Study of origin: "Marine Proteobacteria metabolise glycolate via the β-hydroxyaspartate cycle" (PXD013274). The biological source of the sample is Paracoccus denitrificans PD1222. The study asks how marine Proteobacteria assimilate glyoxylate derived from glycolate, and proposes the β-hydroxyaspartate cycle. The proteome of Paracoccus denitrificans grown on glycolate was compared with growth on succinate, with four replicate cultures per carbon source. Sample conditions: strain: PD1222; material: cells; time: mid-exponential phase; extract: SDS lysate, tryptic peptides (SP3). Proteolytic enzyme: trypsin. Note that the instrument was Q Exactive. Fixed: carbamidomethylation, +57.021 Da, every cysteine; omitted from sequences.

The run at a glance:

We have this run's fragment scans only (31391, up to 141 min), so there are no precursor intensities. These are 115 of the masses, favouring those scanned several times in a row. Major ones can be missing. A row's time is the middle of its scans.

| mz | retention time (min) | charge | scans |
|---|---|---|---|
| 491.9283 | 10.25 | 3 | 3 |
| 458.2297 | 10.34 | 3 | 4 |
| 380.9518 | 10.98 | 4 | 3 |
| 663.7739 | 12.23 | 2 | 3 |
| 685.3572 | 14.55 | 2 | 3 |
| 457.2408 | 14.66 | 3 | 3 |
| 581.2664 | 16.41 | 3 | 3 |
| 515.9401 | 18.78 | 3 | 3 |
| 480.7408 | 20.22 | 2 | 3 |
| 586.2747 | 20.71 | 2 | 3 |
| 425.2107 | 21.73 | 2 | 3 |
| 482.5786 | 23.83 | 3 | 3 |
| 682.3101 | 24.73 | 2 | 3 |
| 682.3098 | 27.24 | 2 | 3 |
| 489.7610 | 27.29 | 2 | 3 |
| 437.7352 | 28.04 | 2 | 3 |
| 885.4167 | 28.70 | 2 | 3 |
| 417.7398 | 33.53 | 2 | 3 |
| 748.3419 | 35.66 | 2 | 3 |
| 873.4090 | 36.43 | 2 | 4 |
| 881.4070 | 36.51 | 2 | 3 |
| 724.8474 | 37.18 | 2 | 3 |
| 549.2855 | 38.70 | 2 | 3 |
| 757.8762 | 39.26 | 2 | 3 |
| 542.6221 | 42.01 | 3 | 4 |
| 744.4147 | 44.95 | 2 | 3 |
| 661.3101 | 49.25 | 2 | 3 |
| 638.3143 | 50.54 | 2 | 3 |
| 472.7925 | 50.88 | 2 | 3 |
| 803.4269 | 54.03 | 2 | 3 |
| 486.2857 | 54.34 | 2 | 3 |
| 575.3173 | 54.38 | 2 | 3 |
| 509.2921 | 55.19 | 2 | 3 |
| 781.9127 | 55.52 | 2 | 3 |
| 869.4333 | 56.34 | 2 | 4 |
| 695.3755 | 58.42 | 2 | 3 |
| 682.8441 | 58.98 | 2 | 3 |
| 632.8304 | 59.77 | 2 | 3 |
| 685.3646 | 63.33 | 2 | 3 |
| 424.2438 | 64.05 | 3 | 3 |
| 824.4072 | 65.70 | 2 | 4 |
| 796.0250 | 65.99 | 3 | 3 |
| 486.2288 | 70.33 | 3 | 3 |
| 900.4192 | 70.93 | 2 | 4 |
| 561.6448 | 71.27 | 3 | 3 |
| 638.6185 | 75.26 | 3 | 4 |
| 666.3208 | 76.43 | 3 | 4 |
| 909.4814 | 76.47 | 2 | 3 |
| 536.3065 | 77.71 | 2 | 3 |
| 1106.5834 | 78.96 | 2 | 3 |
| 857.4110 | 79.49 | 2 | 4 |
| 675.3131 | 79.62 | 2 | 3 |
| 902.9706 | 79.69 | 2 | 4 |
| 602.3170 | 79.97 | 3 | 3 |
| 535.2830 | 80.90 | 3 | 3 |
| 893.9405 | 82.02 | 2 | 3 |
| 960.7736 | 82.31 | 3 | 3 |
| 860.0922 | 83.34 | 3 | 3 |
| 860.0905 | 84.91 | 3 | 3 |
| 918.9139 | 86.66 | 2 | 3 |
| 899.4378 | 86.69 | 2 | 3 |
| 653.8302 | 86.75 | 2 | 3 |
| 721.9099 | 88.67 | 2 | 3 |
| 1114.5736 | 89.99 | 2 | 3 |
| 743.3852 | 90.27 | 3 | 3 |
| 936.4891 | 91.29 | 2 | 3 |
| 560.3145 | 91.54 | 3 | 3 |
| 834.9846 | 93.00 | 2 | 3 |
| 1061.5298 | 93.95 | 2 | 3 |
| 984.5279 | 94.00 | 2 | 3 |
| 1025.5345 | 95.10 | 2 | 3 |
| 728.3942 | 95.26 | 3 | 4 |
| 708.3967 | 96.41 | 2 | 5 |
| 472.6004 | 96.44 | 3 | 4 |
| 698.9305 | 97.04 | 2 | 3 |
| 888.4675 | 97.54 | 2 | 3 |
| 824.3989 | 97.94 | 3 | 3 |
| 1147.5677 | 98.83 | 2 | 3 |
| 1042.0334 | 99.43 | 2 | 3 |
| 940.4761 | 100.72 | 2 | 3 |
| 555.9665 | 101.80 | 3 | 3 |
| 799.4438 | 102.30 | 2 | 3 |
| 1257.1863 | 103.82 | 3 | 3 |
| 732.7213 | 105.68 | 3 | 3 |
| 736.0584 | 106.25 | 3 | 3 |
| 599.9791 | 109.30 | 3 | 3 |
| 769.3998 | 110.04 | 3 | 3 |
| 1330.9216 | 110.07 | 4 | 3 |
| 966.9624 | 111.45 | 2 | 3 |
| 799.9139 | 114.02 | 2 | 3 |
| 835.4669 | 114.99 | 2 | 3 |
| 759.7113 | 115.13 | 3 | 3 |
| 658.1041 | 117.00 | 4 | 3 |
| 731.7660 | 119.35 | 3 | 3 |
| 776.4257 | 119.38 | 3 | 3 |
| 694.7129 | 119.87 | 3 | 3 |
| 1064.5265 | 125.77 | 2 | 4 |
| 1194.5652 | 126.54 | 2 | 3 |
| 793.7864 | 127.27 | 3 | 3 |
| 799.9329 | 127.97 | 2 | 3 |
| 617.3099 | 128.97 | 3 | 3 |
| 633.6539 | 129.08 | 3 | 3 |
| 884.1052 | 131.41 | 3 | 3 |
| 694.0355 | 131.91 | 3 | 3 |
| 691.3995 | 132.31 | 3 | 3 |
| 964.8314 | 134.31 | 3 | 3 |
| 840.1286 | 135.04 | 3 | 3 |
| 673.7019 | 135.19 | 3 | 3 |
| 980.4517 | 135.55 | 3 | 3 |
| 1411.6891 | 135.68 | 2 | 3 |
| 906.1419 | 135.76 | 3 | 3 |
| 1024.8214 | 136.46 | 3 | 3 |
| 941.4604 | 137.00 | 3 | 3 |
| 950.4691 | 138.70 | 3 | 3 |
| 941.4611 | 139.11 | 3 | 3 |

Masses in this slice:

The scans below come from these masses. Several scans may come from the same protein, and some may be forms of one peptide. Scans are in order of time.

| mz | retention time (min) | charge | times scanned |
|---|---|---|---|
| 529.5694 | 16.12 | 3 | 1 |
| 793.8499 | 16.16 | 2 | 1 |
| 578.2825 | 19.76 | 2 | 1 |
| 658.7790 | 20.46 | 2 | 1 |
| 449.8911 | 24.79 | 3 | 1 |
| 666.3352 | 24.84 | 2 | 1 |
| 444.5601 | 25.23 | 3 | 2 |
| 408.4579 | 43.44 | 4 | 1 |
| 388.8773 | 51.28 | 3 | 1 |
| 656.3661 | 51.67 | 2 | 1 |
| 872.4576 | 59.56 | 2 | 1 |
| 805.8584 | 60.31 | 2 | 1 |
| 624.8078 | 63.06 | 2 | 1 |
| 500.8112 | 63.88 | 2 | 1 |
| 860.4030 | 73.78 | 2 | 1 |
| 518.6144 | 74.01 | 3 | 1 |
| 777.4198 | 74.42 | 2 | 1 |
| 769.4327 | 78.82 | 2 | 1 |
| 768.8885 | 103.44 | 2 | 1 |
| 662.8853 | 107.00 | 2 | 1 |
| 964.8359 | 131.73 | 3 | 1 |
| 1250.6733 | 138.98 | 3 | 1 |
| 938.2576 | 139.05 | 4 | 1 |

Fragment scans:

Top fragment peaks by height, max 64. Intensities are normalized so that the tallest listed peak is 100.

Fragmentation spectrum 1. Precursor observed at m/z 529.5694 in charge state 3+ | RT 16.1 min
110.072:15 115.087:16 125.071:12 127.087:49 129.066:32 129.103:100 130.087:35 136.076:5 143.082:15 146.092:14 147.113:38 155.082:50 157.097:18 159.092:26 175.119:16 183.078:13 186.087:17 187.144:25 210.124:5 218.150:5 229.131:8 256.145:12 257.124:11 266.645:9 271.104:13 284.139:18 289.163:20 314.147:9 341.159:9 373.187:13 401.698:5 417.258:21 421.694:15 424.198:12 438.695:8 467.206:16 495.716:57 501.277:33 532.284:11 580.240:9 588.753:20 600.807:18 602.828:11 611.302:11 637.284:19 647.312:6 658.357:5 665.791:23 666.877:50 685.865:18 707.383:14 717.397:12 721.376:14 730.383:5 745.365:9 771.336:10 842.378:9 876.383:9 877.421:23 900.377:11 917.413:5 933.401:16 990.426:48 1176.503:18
Peptide call: AGQGPWGGGGDDDKGGR, firm
Source protein: Protein HflK (Pden_3670, A1B893)
Interpreted peaks: 129.07 (b2), 159.09 (Imm-W), 175.12 (y1), 229.13 (a3), 257.12 (b3), 266.65 (y5(2+)), 289.16 (y3), 314.15 (b4), 341.16 (GPW internal), 417.26 (y4), 438.70 (y9(2+)), 467.21 (y10(2+)), 495.72 (y11(2+)), 532.28 (y5), 580.24 (y12-NH3(2+)), 588.75 (y12(2+)), 637.28 (y13(2+)), 647.31 (y6), 665.79 (y14(2+)), 876.38 (y9), 933.40 (y10), 990.43 (y11), 1176.50 (y12)

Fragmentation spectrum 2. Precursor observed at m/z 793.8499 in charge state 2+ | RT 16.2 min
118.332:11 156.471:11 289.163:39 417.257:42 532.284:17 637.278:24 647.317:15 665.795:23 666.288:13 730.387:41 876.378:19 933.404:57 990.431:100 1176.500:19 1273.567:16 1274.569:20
Same neutral mass as scan 1, at another charge and at about the same time. Recurring here: that scan's y5, y6, y9, y10, y11, y12, y13(2+) and y14(2+).
Peptide call: AGQGPWGGGGDDDKGGR, firm
Source protein: Protein HflK (Pden_3670, A1B893)
Interpreted peaks: 289.16 (y3), 417.26 (y4), 532.28 (y5), 637.28 (y13(2+)), 647.32 (y6), 665.80 (y14(2+)), 876.38 (y9), 933.40 (y10), 990.43 (y11), 1176.50 (y12), 1273.57 (y13), 1274.57 (y13+i)

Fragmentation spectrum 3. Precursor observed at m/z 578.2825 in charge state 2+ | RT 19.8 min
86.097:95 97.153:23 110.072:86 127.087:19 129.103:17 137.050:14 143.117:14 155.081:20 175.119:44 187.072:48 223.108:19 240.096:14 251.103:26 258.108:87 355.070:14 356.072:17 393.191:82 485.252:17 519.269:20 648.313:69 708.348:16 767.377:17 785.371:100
Peptide call: GEALHEACLR, firm
Source protein: Dihydrolipoyl dehydrogenase (Pden_4760, A1BBC7)
Interpreted peaks: 86.10 (Imm-L/I), 110.07 (Imm-H), 175.12 (y1), 187.07 (b2), 240.10 (b3-H2O), 258.11 (b3), 393.19 (y6(2+)), 485.25 (y8(2+)), 519.27 (y4), 648.31 (y5), 785.37 (y6)

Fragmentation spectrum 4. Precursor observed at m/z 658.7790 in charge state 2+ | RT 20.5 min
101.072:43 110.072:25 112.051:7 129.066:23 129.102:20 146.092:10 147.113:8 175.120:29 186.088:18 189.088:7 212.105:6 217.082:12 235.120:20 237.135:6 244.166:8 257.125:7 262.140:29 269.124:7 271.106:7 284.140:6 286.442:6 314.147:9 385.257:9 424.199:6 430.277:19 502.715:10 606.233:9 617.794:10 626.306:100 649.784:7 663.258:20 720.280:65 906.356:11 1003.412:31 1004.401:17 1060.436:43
Relative to scan 2, this peptide measures about 270.14 Da lighter. Shifted by that mass: that scan's y4 to 147.11 (y1 here), y5 to 262.14 (y2 here), y9 to 606.23 (y6 here), y10 to 663.26 (y7 here), y11 to 720.28 (y8 here).
Peptide call: AGQGPWGGGGDDDK, firm
Source protein: Protein HflK (Pden_3670, A1B893)
Interpreted peaks: 101.07 (a2), 129.07 (b2), 129.10 (y1-H2O), 147.11 (y1), 186.09 (GQ internal), 257.13 (b3), 262.14 (y2), 284.14 (PW internal), 314.15 (b4), 606.23 (y6), 663.26 (y7), 720.28 (y8), 906.36 (y9), 1003.41 (y10), 1060.44 (y11)

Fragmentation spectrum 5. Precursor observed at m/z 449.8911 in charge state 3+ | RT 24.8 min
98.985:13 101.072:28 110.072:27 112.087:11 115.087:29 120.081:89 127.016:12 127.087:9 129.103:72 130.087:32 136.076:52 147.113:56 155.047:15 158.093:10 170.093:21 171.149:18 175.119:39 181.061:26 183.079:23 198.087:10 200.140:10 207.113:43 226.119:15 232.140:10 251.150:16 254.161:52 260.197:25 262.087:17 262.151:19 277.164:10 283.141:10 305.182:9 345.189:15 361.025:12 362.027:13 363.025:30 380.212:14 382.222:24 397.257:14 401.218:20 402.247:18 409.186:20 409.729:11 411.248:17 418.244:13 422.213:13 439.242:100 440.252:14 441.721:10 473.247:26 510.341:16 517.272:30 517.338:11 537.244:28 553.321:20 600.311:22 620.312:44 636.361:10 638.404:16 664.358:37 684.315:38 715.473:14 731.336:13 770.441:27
Peptide call: RPQGPQFQM[Oxidation]SR, firm
Source protein: Protein HflK (Pden_3670, A1B893)
Interpreted peaks: 101.07 (Imm-Q), 112.09 (Imm-R-NH3), 120.08 (Imm-F), 158.09 (y1-NH3), 175.12 (y1), 254.16 (b2), 262.15 (y2), 283.14 (PQG internal), 345.19 (y3-CH4SO), 382.22 (b3), 409.19 (y3), 411.25 (a4), 422.21 (b4-NH3), 439.24 (b4), 473.25 (y4-CH4SO), 537.24 (y4), 620.31 (y5-CH4SO), 636.36 (a6), 664.36 (b6), 684.32 (y5)

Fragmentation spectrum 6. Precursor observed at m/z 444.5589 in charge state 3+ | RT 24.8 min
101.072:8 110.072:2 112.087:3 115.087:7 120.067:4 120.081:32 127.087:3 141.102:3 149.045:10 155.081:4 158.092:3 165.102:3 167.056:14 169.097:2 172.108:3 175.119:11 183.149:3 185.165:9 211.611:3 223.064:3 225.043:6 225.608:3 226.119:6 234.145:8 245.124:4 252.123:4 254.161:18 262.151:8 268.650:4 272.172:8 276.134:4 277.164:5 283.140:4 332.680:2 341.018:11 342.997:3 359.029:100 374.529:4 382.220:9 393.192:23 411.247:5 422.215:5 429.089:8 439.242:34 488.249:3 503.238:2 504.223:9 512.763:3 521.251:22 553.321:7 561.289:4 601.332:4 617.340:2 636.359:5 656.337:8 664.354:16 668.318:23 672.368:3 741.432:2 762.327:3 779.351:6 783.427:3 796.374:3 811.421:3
Compared with scan 5, the neutral mass is about 16.00 Da lighter. The peaks in common include scan 5's b2, b3, b4, b6, y1 and y2. Moved by the same mass: that scan's y3 to 393.19, y4 to 521.25, y5 to 668.32.
Peptide call: RPQGPQFQMSR, firm
Source protein: Protein HflK (Pden_3670, A1B893)
Interpreted peaks: 101.07 (Imm-Q), 112.09 (Imm-R-NH3), 120.08 (Imm-F), 127.09 (GP-CO internal), 155.08 (GP internal), 158.09 (y1-NH3), 175.12 (y1), 211.61 (b4-NH3(2+)), 226.12 (PQ internal), 245.12 (y2-NH3), 252.12 (y4-H2O(2+)), 254.16 (b2), 262.15 (y2), 268.65 (b5(2+)), 276.13 (QF internal), 283.14 (PQG internal), 332.68 (b6(2+)), 382.22 (b3), 393.19 (y3), 411.25 (a4), 422.22 (b4-NH3), 439.24 (b4), 503.24 (y4-H2O), 504.22 (y4-NH3), 521.25 (y4), 636.36 (a6), 664.35 (b6), 668.32 (y5), 779.35 (y6-NH3), 783.43 (a7), 796.37 (y6), 811.42 (b7)

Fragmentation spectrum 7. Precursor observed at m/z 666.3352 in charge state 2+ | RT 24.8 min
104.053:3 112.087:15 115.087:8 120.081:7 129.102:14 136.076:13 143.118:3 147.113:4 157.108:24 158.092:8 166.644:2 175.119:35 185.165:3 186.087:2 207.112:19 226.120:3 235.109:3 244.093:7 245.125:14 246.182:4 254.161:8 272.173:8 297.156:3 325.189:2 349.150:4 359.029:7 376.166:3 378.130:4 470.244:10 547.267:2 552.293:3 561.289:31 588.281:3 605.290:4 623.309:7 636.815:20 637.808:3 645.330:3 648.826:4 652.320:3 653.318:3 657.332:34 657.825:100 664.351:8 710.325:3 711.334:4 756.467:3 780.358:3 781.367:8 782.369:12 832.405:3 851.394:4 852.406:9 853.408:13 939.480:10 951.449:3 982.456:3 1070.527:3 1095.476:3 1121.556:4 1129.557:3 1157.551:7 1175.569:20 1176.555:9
Same neutral mass as scan 6, at another charge and at about the same time. The peaks in common include that scan's b2, b6 and y1.
Peptide call: RPQGPQFQMSR, firm
Source protein: Protein HflK (Pden_3670, A1B893)
Interpreted peaks: 104.05 (Imm-M), 112.09 (Imm-R-NH3), 120.08 (Imm-F), 157.11 (y1-H2O), 158.09 (y1-NH3), 175.12 (y1), 186.09 (QG internal), 226.12 (PQ internal), 245.13 (y2-NH3), 254.16 (b2), 376.17 (y3-NH3), 470.24 (b8(2+)), 588.28 (y10(2+)), 657.33 (prec-H2O(2+)), 657.83 (prec-NH3(2+)), 664.35 (b6), 939.48 (b8), 1070.53 (b9), 1129.56 (a10), 1157.55 (b10), 1175.57 (y10)

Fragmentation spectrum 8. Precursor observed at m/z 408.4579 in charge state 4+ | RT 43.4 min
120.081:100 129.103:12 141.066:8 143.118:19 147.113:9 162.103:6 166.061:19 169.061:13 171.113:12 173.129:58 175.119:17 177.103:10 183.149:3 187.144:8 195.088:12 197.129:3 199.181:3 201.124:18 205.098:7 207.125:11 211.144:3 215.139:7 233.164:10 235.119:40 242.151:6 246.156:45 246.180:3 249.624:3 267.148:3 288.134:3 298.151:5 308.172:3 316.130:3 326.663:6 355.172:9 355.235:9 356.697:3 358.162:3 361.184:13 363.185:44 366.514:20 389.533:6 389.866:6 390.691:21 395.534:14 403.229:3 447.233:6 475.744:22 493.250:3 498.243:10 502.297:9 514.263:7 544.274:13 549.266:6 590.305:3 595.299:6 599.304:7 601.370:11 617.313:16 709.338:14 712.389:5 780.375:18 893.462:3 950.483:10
Peptide call: EGFLPHGLAGGPHDAR, firm
Source protein: DNA polymerase III chi subunit, HolC (Pden_0904, A1B0H1)
Interpreted peaks: 120.08 (Imm-F), 143.12 (GL-CO internal), 169.06 (b2-H2O), 171.11 (GL internal), 175.12 (y1), 177.10 (GF-CO internal), 183.15 (LP-CO internal), 195.09 (HG internal), 205.10 (GF internal), 207.13 (PH-CO internal), 211.14 (LP internal), 235.12 (PH internal), 242.15 (GLA internal), 246.16 (y2), 249.62 (y4(2+)), 298.15 (y5(2+)), 308.17 (HGL internal), 316.13 (b3-H2O), 326.66 (y6(2+)), 355.17 (y7(2+)), 361.18 (y3), 363.19 (y11(3+)), 390.69 (y8(2+)), 395.53 (y12(3+)), 475.74 (y10(2+)), 498.24 (y4), 544.27 (b5), 595.30 (y5), 709.34 (y7), 780.38 (y8), 893.46 (y9), 950.48 (y10)

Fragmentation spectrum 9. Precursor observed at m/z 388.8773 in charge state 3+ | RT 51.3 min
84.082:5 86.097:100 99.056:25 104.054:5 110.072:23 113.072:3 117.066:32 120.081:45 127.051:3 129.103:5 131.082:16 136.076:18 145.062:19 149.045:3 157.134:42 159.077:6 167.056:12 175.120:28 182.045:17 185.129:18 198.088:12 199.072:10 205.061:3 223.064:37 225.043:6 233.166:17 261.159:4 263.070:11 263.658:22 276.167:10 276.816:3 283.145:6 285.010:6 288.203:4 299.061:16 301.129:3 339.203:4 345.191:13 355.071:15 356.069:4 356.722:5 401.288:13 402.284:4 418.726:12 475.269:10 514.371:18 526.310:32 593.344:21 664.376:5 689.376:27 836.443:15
Peptide call: GSALFYHLTR, firm
Source protein: DNA polymerase III chi subunit, HolC (Pden_0904, A1B0H1)
Interpreted peaks: 86.10 (Imm-L/I), 110.07 (Imm-H), 117.07 (a2), 120.08 (Imm-F), 127.05 (b2-H2O), 131.08 (SA-CO internal), 136.08 (Imm-Y), 145.06 (b2), 157.13 (AL-CO internal), 159.08 (SA internal), 175.12 (y1), 185.13 (AL internal), 198.09 (b3-H2O), 233.17 (LF-CO internal), 261.16 (LF internal), 263.66 (y4(2+)), 276.17 (y2), 301.13 (YH internal), 345.19 (y5(2+)), 418.73 (y6(2+)), 475.27 (y7(2+)), 526.31 (y4), 689.38 (y5), 836.44 (y6)

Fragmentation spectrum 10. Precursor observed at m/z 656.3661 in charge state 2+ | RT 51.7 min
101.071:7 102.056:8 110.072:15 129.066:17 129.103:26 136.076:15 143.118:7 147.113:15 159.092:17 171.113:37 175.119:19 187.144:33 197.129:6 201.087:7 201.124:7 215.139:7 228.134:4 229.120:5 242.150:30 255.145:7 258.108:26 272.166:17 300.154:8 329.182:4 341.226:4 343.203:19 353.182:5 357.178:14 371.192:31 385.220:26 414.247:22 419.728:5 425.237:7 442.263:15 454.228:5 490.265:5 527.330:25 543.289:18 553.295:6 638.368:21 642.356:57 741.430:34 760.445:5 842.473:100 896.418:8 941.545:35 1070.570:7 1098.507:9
Peptide call: LGAEVTVVEAAPR, firm
Source protein: Dihydrolipoyl dehydrogenase (Pden_4760, A1BBC7)
Interpreted peaks: 101.07 (GA-CO internal), 102.06 (Imm-E), 129.07 (GA internal), 143.12 (a2), 171.11 (b2), 175.12 (y1), 201.09 (AE internal), 201.12 (VT internal), 229.12 (EV internal), 242.15 (b3), 255.15 (y2-NH3), 258.11 (GAE internal), 272.17 (y2), 300.15 (AEV internal), 343.20 (y3), 353.18 (b4-H2O), 357.18 (GAEV internal), 371.19 (b4), 414.25 (y4), 543.29 (y5), 553.30 (b6-H2O), 642.36 (y6), 741.43 (y7), 842.47 (y8), 941.55 (y9), 1070.57 (y10)

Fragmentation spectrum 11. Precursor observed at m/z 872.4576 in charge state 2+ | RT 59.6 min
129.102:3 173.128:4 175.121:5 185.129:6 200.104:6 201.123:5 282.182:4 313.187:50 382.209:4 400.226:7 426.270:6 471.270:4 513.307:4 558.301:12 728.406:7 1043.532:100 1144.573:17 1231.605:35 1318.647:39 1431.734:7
Peptide call: LAQLSSTPSMGISAGPAR, firm
Source protein: Dihydrolipoyl dehydrogenase (Pden_4760, A1BBC7)
Interpreted peaks: 173.13 (LS-CO internal), 175.12 (y1), 185.13 (b2), 200.10 (AQ internal), 201.12 (LS internal), 313.19 (b3), 400.23 (y4), 426.27 (b4), 471.27 (y5), 513.31 (b5), 558.30 (y6), 728.41 (y8), 1043.53 (y11), 1144.57 (y12), 1231.61 (y13), 1318.65 (y14), 1431.73 (y15)

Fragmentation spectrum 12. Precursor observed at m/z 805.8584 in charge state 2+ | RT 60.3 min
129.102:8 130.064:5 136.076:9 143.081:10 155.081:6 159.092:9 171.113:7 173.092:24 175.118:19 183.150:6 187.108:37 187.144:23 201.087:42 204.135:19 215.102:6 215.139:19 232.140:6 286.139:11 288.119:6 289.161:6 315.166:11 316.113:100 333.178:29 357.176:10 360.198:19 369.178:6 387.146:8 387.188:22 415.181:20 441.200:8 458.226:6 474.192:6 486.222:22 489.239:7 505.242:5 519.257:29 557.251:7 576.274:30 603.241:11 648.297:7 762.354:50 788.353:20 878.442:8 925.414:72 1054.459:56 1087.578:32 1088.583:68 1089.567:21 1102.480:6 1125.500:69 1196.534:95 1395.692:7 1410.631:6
Peptide call: AEDVAAEYWSEAGGR, firm
Source protein: DNA polymerase III chi subunit, HolC (Pden_0904, A1B0H1)
Interpreted peaks: 136.08 (Imm-Y), 143.08 (AA internal), 159.09 (Imm-W), 171.11 (VA internal), 173.09 (a2), 175.12 (y1), 187.11 (DV-CO internal), 201.09 (b2), 215.10 (DV internal), 232.14 (y2), 286.14 (DVA internal), 288.12 (a3), 289.16 (y3), 316.11 (b3), 357.18 (DVAA internal), 360.20 (y4), 387.19 (a4), 415.18 (b4), 458.23 (a5), 486.22 (b5), 489.24 (y5), 557.25 (b6), 576.27 (y6), 648.30 (y12(2+)), 762.35 (y7), 925.41 (y8), 1054.46 (y9), 1125.50 (y10), 1196.53 (y11), 1410.63 (y13)

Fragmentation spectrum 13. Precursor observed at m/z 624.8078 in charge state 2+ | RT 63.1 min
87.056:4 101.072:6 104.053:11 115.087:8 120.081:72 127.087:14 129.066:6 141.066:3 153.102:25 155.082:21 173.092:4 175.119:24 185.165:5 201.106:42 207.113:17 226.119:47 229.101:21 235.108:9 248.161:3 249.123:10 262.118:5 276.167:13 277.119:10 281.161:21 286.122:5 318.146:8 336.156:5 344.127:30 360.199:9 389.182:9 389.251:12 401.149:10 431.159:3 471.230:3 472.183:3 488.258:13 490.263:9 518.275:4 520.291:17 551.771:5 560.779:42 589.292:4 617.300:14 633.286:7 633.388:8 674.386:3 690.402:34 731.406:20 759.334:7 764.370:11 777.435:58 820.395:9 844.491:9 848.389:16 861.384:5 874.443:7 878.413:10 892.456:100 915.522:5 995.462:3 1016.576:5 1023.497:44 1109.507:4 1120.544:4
Peptide call: AGPMDSGLMLTR, firm
Source protein: Protein HflK (Pden_3670, A1B893)
Interpreted peaks: 101.07 (a2), 104.05 (Imm-M), 127.09 (GP-CO internal), 129.07 (b2), 155.08 (GP internal), 175.12 (y1), 201.11 (PM-CO internal), 226.12 (b3), 229.10 (PM internal), 276.17 (y2), 286.12 (GPM internal), 344.13 (PMD internal), 389.18 (SGLM internal), 389.25 (y3), 401.15 (GPMD internal), 431.16 (PMDS internal), 472.18 (b5), 520.29 (y4), 551.77 (y10-H2O(2+)), 560.78 (y10(2+)), 589.29 (y11(2+)), 690.40 (y6), 777.44 (y7), 874.44 (y8-H2O), 892.46 (y8), 1023.50 (y9), 1120.54 (y10)

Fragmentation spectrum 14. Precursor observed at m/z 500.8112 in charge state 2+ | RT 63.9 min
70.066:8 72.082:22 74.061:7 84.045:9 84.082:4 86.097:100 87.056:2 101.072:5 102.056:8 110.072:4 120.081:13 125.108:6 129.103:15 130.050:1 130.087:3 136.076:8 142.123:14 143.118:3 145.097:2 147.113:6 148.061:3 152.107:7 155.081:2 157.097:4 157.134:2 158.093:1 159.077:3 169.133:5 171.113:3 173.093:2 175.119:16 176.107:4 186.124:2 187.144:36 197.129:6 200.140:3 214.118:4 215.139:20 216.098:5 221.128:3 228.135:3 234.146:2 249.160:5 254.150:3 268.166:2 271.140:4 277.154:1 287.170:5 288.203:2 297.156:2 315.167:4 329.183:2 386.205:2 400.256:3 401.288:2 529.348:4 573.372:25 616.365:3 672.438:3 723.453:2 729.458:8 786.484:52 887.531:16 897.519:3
Peptide call: LTGGVATLLR, firm
Source protein: Dihydrolipoyl dehydrogenase (Pden_4760, A1BBC7)
Interpreted peaks: 72.08 (Imm-V), 74.06 (Imm-T), 86.10 (Imm-L/I), 129.10 (GV-CO internal), 143.12 (VA-CO internal), 145.10 (AT-CO internal), 155.08 (AT-H2O internal), 157.10 (GV internal), 158.09 (y1-NH3), 159.08 (TG internal), 171.11 (VA internal), 173.09 (AT internal), 175.12 (y1), 187.14 (a2), 197.13 (b2-H2O), 214.12 (GGV internal), 215.14 (b2), 216.10 (TGG internal), 228.14 (GVA internal), 254.15 (b3-H2O), 288.20 (y2), 315.17 (TGGV internal), 329.18 (b4), 401.29 (y3), 573.37 (y5), 672.44 (y6), 729.46 (y7), 786.48 (y8), 887.53 (y9)

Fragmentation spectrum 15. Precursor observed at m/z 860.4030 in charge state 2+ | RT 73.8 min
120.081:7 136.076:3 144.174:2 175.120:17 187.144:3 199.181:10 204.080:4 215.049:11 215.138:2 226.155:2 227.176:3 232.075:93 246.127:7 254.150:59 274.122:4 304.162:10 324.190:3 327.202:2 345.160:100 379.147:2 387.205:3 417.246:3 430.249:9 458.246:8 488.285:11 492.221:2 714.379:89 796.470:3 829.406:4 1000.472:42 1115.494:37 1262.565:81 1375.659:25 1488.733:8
Peptide call: ACLIFDGNDPEALER, firm
Source protein: DNA polymerase III chi subunit, HolC (Pden_0904, A1B0H1)
Interpreted peaks: 120.08 (Imm-F), 175.12 (y1), 199.18 (LI-CO internal), 204.08 (a2), 227.18 (LI internal), 232.08 (b2), 246.13 (CL-CO internal), 274.12 (CL internal), 304.16 (y2), 345.16 (b3), 387.21 (CLI internal), 417.25 (y3), 430.25 (a4), 458.25 (b4), 488.29 (y4), 492.22 (y9-NH3(2+)), 714.38 (y6), 829.41 (y7), 1000.47 (y9), 1115.49 (y10), 1262.57 (y11), 1375.66 (y12), 1488.73 (y13)

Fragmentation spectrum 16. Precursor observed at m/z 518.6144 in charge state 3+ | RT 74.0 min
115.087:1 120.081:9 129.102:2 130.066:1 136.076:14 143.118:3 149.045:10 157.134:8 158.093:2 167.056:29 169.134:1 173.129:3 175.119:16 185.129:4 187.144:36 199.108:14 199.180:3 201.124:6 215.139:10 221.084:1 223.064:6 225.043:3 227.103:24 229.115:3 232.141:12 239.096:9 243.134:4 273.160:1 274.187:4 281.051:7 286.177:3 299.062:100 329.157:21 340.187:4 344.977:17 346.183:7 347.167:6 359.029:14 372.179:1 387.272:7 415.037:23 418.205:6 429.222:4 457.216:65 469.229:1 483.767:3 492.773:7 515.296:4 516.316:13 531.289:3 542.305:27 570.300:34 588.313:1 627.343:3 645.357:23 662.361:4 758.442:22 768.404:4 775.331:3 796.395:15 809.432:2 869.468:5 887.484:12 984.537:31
Peptide call: RGDQIPEIEELVR, firm
Source protein: Protein HflK (Pden_3670, A1B893)
Interpreted peaks: 158.09 (y1-NH3), 175.12 (y1), 274.19 (y2), 329.16 (b3), 340.19 (IPE internal), 372.18 (EIE internal), 387.27 (y3), 429.22 (a4), 457.22 (b4), 469.23 (PEIE internal), 483.77 (y8-H2O(2+)), 492.77 (y8(2+)), 516.32 (y4), 542.31 (a5), 570.30 (b5), 627.34 (y5-H2O), 645.36 (y5), 758.44 (y6), 768.40 (a7), 796.40 (b7), 869.47 (y7-H2O), 887.48 (y7), 984.54 (y8)

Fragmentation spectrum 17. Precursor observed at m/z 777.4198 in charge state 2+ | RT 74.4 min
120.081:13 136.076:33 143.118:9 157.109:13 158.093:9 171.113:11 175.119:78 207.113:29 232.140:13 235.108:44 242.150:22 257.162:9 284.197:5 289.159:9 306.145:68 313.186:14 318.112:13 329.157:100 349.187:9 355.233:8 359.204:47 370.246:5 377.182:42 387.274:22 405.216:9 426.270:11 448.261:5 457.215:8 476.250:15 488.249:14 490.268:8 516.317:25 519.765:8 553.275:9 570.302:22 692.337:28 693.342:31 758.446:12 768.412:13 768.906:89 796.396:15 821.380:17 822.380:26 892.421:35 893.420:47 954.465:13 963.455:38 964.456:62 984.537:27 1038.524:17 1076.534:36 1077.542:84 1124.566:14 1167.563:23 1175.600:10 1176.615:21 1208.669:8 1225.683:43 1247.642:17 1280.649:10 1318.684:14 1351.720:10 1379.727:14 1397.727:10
The same neutral mass as scan 16, in a different charge state and at about the same time. Shared peaks include that scan's b4, b5, b7, y1, y3, y4, y6 and y8.
Peptide call: RGDQIPEIEELVR, firm
Source protein: Protein HflK (Pden_3670, A1B893)
Interpreted peaks: 157.11 (y1-H2O), 158.09 (y1-NH3), 175.12 (y1), 257.16 (y2-NH3), 329.16 (b3), 370.25 (y3-NH3), 387.27 (y3), 457.22 (b4), 516.32 (y4), 519.77 (b9(2+)), 553.28 (b5-NH3), 570.30 (b5), 758.45 (y6), 768.41 (prec-H2O(2+)), 768.91 (prec-NH3(2+)), 796.40 (b7), 984.54 (y8), 1038.52 (b9), 1167.56 (b10), 1225.68 (y10), 1280.65 (b11), 1351.72 (a12), 1379.73 (b12), 1397.73 (y12)
Another precursor seems to contribute: AYAAVLAAEGFEPSR [z=2] - 235.11 (b2), 306.15 (b3), 359.20 (y3), 377.18 (b4), 476.25 (b5), 488.25 (y4), 692.34 (y6), 821.38 (y7), 892.42 (y8), 963.46 (y9), 1076.53 (y10), 1175.60 (y11)

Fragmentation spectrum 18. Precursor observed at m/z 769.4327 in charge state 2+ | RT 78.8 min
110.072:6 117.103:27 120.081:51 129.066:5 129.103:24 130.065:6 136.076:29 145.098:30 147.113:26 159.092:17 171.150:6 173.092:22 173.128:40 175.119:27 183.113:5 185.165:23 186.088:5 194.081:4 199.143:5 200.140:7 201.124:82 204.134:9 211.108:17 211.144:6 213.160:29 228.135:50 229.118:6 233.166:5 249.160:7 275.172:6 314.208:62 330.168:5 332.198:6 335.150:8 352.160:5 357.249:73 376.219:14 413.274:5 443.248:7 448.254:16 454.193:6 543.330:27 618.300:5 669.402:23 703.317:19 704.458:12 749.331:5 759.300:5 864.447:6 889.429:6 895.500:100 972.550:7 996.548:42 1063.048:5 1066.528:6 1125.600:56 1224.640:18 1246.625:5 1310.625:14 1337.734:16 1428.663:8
Peptide call: TVLVETPEGPVQIR, firm
Source protein: Dihydrolipoyl dehydrogenase (Pden_4760, A1BBC7)
Interpreted peaks: 173.13 (a2), 175.12 (y1), 183.11 (b2-H2O), 185.17 (VL-CO internal), 200.14 (VQ-CO internal), 201.12 (b2), 211.11 (VE-H2O internal), 213.16 (VL internal), 228.14 (VQ internal), 229.12 (VE internal), 314.21 (b3), 330.17 (VET internal), 413.27 (b4), 443.25 (LVET internal), 448.25 (y8(2+)), 669.40 (y6), 895.50 (y8), 996.55 (y9), 1125.60 (y10), 1337.73 (y12)

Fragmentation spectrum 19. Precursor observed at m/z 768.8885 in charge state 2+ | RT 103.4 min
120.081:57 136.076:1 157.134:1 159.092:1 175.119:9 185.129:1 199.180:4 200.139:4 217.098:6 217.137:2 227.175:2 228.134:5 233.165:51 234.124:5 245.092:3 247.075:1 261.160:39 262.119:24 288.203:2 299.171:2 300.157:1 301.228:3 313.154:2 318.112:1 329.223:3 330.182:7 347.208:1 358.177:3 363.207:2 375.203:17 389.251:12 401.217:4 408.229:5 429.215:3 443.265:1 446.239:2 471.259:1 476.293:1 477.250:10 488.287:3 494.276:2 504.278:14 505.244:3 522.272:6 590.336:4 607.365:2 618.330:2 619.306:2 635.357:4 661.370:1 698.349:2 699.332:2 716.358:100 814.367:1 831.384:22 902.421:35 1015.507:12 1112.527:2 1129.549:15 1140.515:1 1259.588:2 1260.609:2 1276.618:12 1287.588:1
Peptide call: FLFNLADPDDTIR, firm
Source protein: Protein HflK (Pden_3670, A1B893)
Interpreted peaks: 120.08 (Imm-F), 157.13 (LA-CO internal), 175.12 (y1), 185.13 (LA internal), 200.14 (NL-CO internal), 228.13 (NL internal), 233.17 (a2), 234.12 (FN-CO internal), 261.16 (b2), 262.12 (FN internal), 288.20 (y2), 299.17 (NLA internal), 300.16 (LAD internal), 375.20 (LFN internal), 389.25 (y3), 408.23 (b3), 446.24 (FNLA internal), 488.29 (LFNL internal), 494.28 (a4), 504.28 (y4), 505.24 (b4-NH3), 522.27 (b4), 607.37 (a5), 618.33 (b5-NH3), 619.31 (y5), 635.36 (b5), 698.35 (y6-H2O), 699.33 (y6-NH3), 716.36 (y6), 831.38 (y7), 902.42 (y8), 1015.51 (y9), 1112.53 (y10-NH3), 1129.55 (y10), 1259.59 (y11-NH3), 1276.62 (y11)

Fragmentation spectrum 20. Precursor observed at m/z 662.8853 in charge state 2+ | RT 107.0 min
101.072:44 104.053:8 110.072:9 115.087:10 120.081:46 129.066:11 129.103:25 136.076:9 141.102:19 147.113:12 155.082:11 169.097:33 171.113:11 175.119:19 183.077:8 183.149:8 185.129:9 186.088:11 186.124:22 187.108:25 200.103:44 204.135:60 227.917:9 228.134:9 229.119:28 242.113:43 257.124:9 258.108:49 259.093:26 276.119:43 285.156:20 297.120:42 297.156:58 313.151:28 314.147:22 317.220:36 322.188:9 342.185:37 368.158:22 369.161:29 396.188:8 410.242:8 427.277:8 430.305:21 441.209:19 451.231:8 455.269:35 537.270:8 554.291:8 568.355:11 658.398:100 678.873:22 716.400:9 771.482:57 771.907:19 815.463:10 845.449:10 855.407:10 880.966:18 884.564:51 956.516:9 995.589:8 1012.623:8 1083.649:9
Peptide call: SGPAQLLPMLIGK, firm
Source protein: DNA polymerase III chi subunit, HolC (Pden_0904, A1B0H1)
Interpreted peaks: 101.07 (Imm-Q), 104.05 (Imm-M), 129.10 (y1-H2O), 147.11 (y1), 186.12 (y2-H2O), 187.11 (y2-NH3), 204.14 (y2), 242.11 (b3), 285.16 (a4), 297.16 (PAQ internal), 313.15 (b4), 317.22 (y3), 342.19 (LPM internal), 410.24 (PAQL internal), 430.31 (y4), 441.21 (b5), 455.27 (LLPM internal), 537.27 (b6-NH3), 554.29 (b6), 658.40 (y6), 771.48 (y7), 884.56 (y8), 995.59 (y9-NH3), 1012.62 (y9), 1083.65 (y10)

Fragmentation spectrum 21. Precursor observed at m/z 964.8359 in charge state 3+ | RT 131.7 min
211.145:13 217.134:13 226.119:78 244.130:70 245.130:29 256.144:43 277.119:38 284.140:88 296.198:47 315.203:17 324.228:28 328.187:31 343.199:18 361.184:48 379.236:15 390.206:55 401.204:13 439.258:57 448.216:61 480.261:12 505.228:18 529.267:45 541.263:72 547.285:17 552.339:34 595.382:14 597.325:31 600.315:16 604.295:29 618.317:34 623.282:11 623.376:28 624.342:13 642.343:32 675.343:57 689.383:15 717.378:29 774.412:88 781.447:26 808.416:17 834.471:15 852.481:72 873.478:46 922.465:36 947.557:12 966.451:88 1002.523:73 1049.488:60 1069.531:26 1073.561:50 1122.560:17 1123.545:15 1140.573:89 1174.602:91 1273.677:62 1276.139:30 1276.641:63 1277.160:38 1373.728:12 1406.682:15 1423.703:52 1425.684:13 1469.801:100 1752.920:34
Peptide call: PVGTGEPGLNFAPWPVVTAEVVQVSGER, firm
Source protein: Protein HflK (Pden_3670, A1B893)
Interpreted peaks: 226.12 (VSG-H2O internal), 244.13 (VSG internal), 256.14 (PW-CO internal), 284.14 (PW internal), 296.20 (PVV internal), 328.19 (EVV internal), 361.18 (y3), 401.20 (VTAE internal), 448.22 (y4), 480.26 (PWPV internal), 541.26 (b6), 547.29 (y5), 597.33 (PVVTAE internal), 600.32 (PGLNFA internal), 675.34 (y6), 774.41 (y7), 808.42 (b9), 873.48 (y8), 922.47 (b10), 1002.52 (y9), 1069.53 (b11), 1073.56 (y10), 1122.56 (b12-H2O), 1123.55 (b12-NH3), 1140.57 (b12), 1174.60 (y11), 1273.68 (y12), 1406.68 (b14-NH3), 1423.70 (b14), 1469.80 (y14), 1752.92 (y16)

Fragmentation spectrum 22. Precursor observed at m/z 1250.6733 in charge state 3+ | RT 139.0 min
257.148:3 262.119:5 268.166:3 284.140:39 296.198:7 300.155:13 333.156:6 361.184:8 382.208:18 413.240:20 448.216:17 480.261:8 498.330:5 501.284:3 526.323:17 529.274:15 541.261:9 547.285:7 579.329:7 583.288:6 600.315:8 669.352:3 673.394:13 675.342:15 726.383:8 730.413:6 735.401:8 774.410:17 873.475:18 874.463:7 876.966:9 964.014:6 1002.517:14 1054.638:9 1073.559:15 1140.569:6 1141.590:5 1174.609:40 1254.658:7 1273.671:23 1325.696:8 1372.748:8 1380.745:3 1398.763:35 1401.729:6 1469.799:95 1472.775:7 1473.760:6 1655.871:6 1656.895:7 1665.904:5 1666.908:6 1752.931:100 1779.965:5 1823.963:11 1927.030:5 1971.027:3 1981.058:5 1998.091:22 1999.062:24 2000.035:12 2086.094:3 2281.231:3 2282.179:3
Compared with scan 21, the neutral mass is about 857.51 Da heavier. The peaks in common include that scan's y7, y8, y9, y10, y11, y12, y14 and y16. Moved by the same mass: that scan's b6 to 1398.76 (b14 here), b9 to 1665.90 (b17 here), b10 to 1779.97 (b18 here), b11 to 1927.03 (b19 here), b12 to 1998.09 (b20 here).
Peptide call: AVELLFGKPVGTGEPGLNFAPWPVVTAEVVQVSGER, firm
Source protein: Protein HflK (Pden_3670, A1B893)
Interpreted peaks: 262.12 (NF internal), 268.17 (PGL internal), 284.14 (PW internal), 296.20 (PVV internal), 300.16 (b3), 333.16 (NFA internal), 361.18 (y3), 382.21 (PGLN internal), 413.24 (b4), 448.22 (y4), 480.26 (PWPV internal), 498.33 (a5), 526.32 (b5), 529.27 (y5-H2O), 541.26 (PVGTGE internal), 547.29 (y5), 579.33 (PWPVV internal), 600.32 (PGLNFA internal), 673.39 (b6), 675.34 (y6), 730.41 (b7), 735.40 (y14(2+)), 774.41 (y7), 873.48 (y8), 876.97 (y16(2+)), 964.01 (b19(2+)), 1002.52 (y9), 1054.64 (b10), 1073.56 (y10), 1174.61 (y11), 1273.67 (y12), 1372.75 (y13), 1380.75 (b14-H2O), 1398.76 (b14), 1469.80 (y14), 1655.87 (y15), 1665.90 (b17), 1666.91 (b17+i), 1752.93 (y16), 1779.97 (b18), 1823.96 (y17), 1927.03 (b19), 1971.03 (y18), 1981.06 (b20-NH3), 1998.09 (b20)

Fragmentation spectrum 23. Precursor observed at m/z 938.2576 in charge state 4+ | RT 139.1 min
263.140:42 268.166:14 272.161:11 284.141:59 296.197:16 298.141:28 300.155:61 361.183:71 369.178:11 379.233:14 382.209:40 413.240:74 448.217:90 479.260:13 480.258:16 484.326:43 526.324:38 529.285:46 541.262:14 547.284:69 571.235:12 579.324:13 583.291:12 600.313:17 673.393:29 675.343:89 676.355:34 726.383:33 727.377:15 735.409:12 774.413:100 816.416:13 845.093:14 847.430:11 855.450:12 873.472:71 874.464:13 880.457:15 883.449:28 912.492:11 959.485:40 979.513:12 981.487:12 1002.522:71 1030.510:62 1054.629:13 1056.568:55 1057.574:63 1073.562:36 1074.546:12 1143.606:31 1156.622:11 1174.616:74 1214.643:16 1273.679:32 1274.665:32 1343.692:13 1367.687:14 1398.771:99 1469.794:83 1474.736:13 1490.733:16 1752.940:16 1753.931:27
Same neutral mass as scan 22, at another charge and at about the same time. The peaks in common include scan 22's y8, y9, y10, y11, y12, y14, y14(2+) and y16.
Peptide call: AVELLFGKPVGTGEPGLNFAPWPVVTAEVVQVSGER, firm
Source protein: Protein HflK (Pden_3670, A1B893)
Interpreted peaks: 268.17 (PGL internal), 272.16 (a3), 284.14 (PW internal), 296.20 (PVV internal), 300.16 (b3), 361.18 (y3), 382.21 (PGLN internal), 413.24 (b4), 448.22 (y4), 480.26 (PWPV internal), 526.32 (b5), 541.26 (PVGTGE internal), 547.28 (y5), 600.31 (PGLNFA internal), 673.39 (b6), 675.34 (y6), 735.41 (y14(2+)), 774.41 (y7), 873.47 (y8), 912.49 (y17(2+)), 1002.52 (y9), 1054.63 (b10), 1073.56 (y10), 1174.62 (y11), 1273.68 (y12), 1398.77 (b14), 1469.79 (y14), 1752.94 (y16), 1753.93 (y16+i)
Another precursor seems to contribute: DLSAFEALACEWPLVR [z=2] - 484.33 (y4), 1030.51 (y8), 1143.61 (y9), 1214.64 (y10)

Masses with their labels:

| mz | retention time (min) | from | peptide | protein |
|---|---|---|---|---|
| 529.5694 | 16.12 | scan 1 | AGQGPWGGGGDDDKGGR | Protein HflK (A1B893) |
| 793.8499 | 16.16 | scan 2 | AGQGPWGGGGDDDKGGR | Protein HflK (A1B893) |
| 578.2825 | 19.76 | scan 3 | GEALHEACLR | Dihydrolipoyl dehydrogenase (A1BBC7) |
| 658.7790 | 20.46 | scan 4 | AGQGPWGGGGDDDK | Protein HflK (A1B893) |
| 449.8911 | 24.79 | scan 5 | RPQGPQFQM[Oxidation]SR | Protein HflK (A1B893) |
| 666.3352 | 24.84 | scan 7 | RPQGPQFQMSR | Protein HflK (A1B893) |
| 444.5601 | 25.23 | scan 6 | RPQGPQFQMSR | Protein HflK (A1B893) |
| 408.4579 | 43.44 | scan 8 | EGFLPHGLAGGPHDAR | DNA polymerase III chi subunit, HolC (A1B0H1) |
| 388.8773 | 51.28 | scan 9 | GSALFYHLTR | DNA polymerase III chi subunit, HolC (A1B0H1) |
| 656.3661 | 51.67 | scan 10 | LGAEVTVVEAAPR | Dihydrolipoyl dehydrogenase (A1BBC7) |
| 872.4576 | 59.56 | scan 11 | LAQLSSTPSMGISAGPAR | Dihydrolipoyl dehydrogenase (A1BBC7) |
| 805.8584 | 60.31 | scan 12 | AEDVAAEYWSEAGGR | DNA polymerase III chi subunit, HolC (A1B0H1) |
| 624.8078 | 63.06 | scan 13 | AGPMDSGLMLTR | Protein HflK (A1B893) |
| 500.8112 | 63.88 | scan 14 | LTGGVATLLR | Dihydrolipoyl dehydrogenase (A1BBC7) |
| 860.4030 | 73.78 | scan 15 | ACLIFDGNDPEALER | DNA polymerase III chi subunit, HolC (A1B0H1) |
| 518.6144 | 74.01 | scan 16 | RGDQIPEIEELVR | Protein HflK (A1B893) |
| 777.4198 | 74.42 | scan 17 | RGDQIPEIEELVR | Protein HflK (A1B893) |
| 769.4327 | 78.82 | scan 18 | TVLVETPEGPVQIR | Dihydrolipoyl dehydrogenase (A1BBC7) |
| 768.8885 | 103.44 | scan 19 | FLFNLADPDDTIR | Protein HflK (A1B893) |
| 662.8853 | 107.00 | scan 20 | SGPAQLLPMLIGK | DNA polymerase III chi subunit, HolC (A1B0H1) |
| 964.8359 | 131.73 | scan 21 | PVGTGEPGLNFAPWPVVTAEVVQVSGER | Protein HflK (A1B893) |
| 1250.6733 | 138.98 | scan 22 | AVELLFGKPVGTGEPGLNFAPWPVVTAEVVQVSGER | Protein HflK (A1B893) |
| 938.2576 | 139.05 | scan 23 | AVELLFGKPVGTGEPGLNFAPWPVVTAEVVQVSGER | Protein HflK (A1B893) |

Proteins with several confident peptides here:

- Scans 1, 2, 4, 5, 6, 7, 13, 16, 17, 19, 21, 22 and 23: 8 peptides of Protein HflK (Pden_3670, A1B893). These scans cover residues 2-18, 45-57, 83-93, 121-156, 165-176 and 197-209 of its 399 residues.
- Scans 3, 10, 11, 14 and 18: 5 peptides of Dihydrolipoyl dehydrogenase (Pden_4760, A1BBC7). These scans cover residues 64-81, 98-107, 125-138, 197-209 and 445-454 of its 462 residues.
- Scans 8, 9, 12, 15 and 20: 5 peptides of DNA polymerase III chi subunit, HolC (Pden_0904, A1B0H1). These scans cover residues 2-24, 53-68, 106-120 and 130-144 of its 149 residues.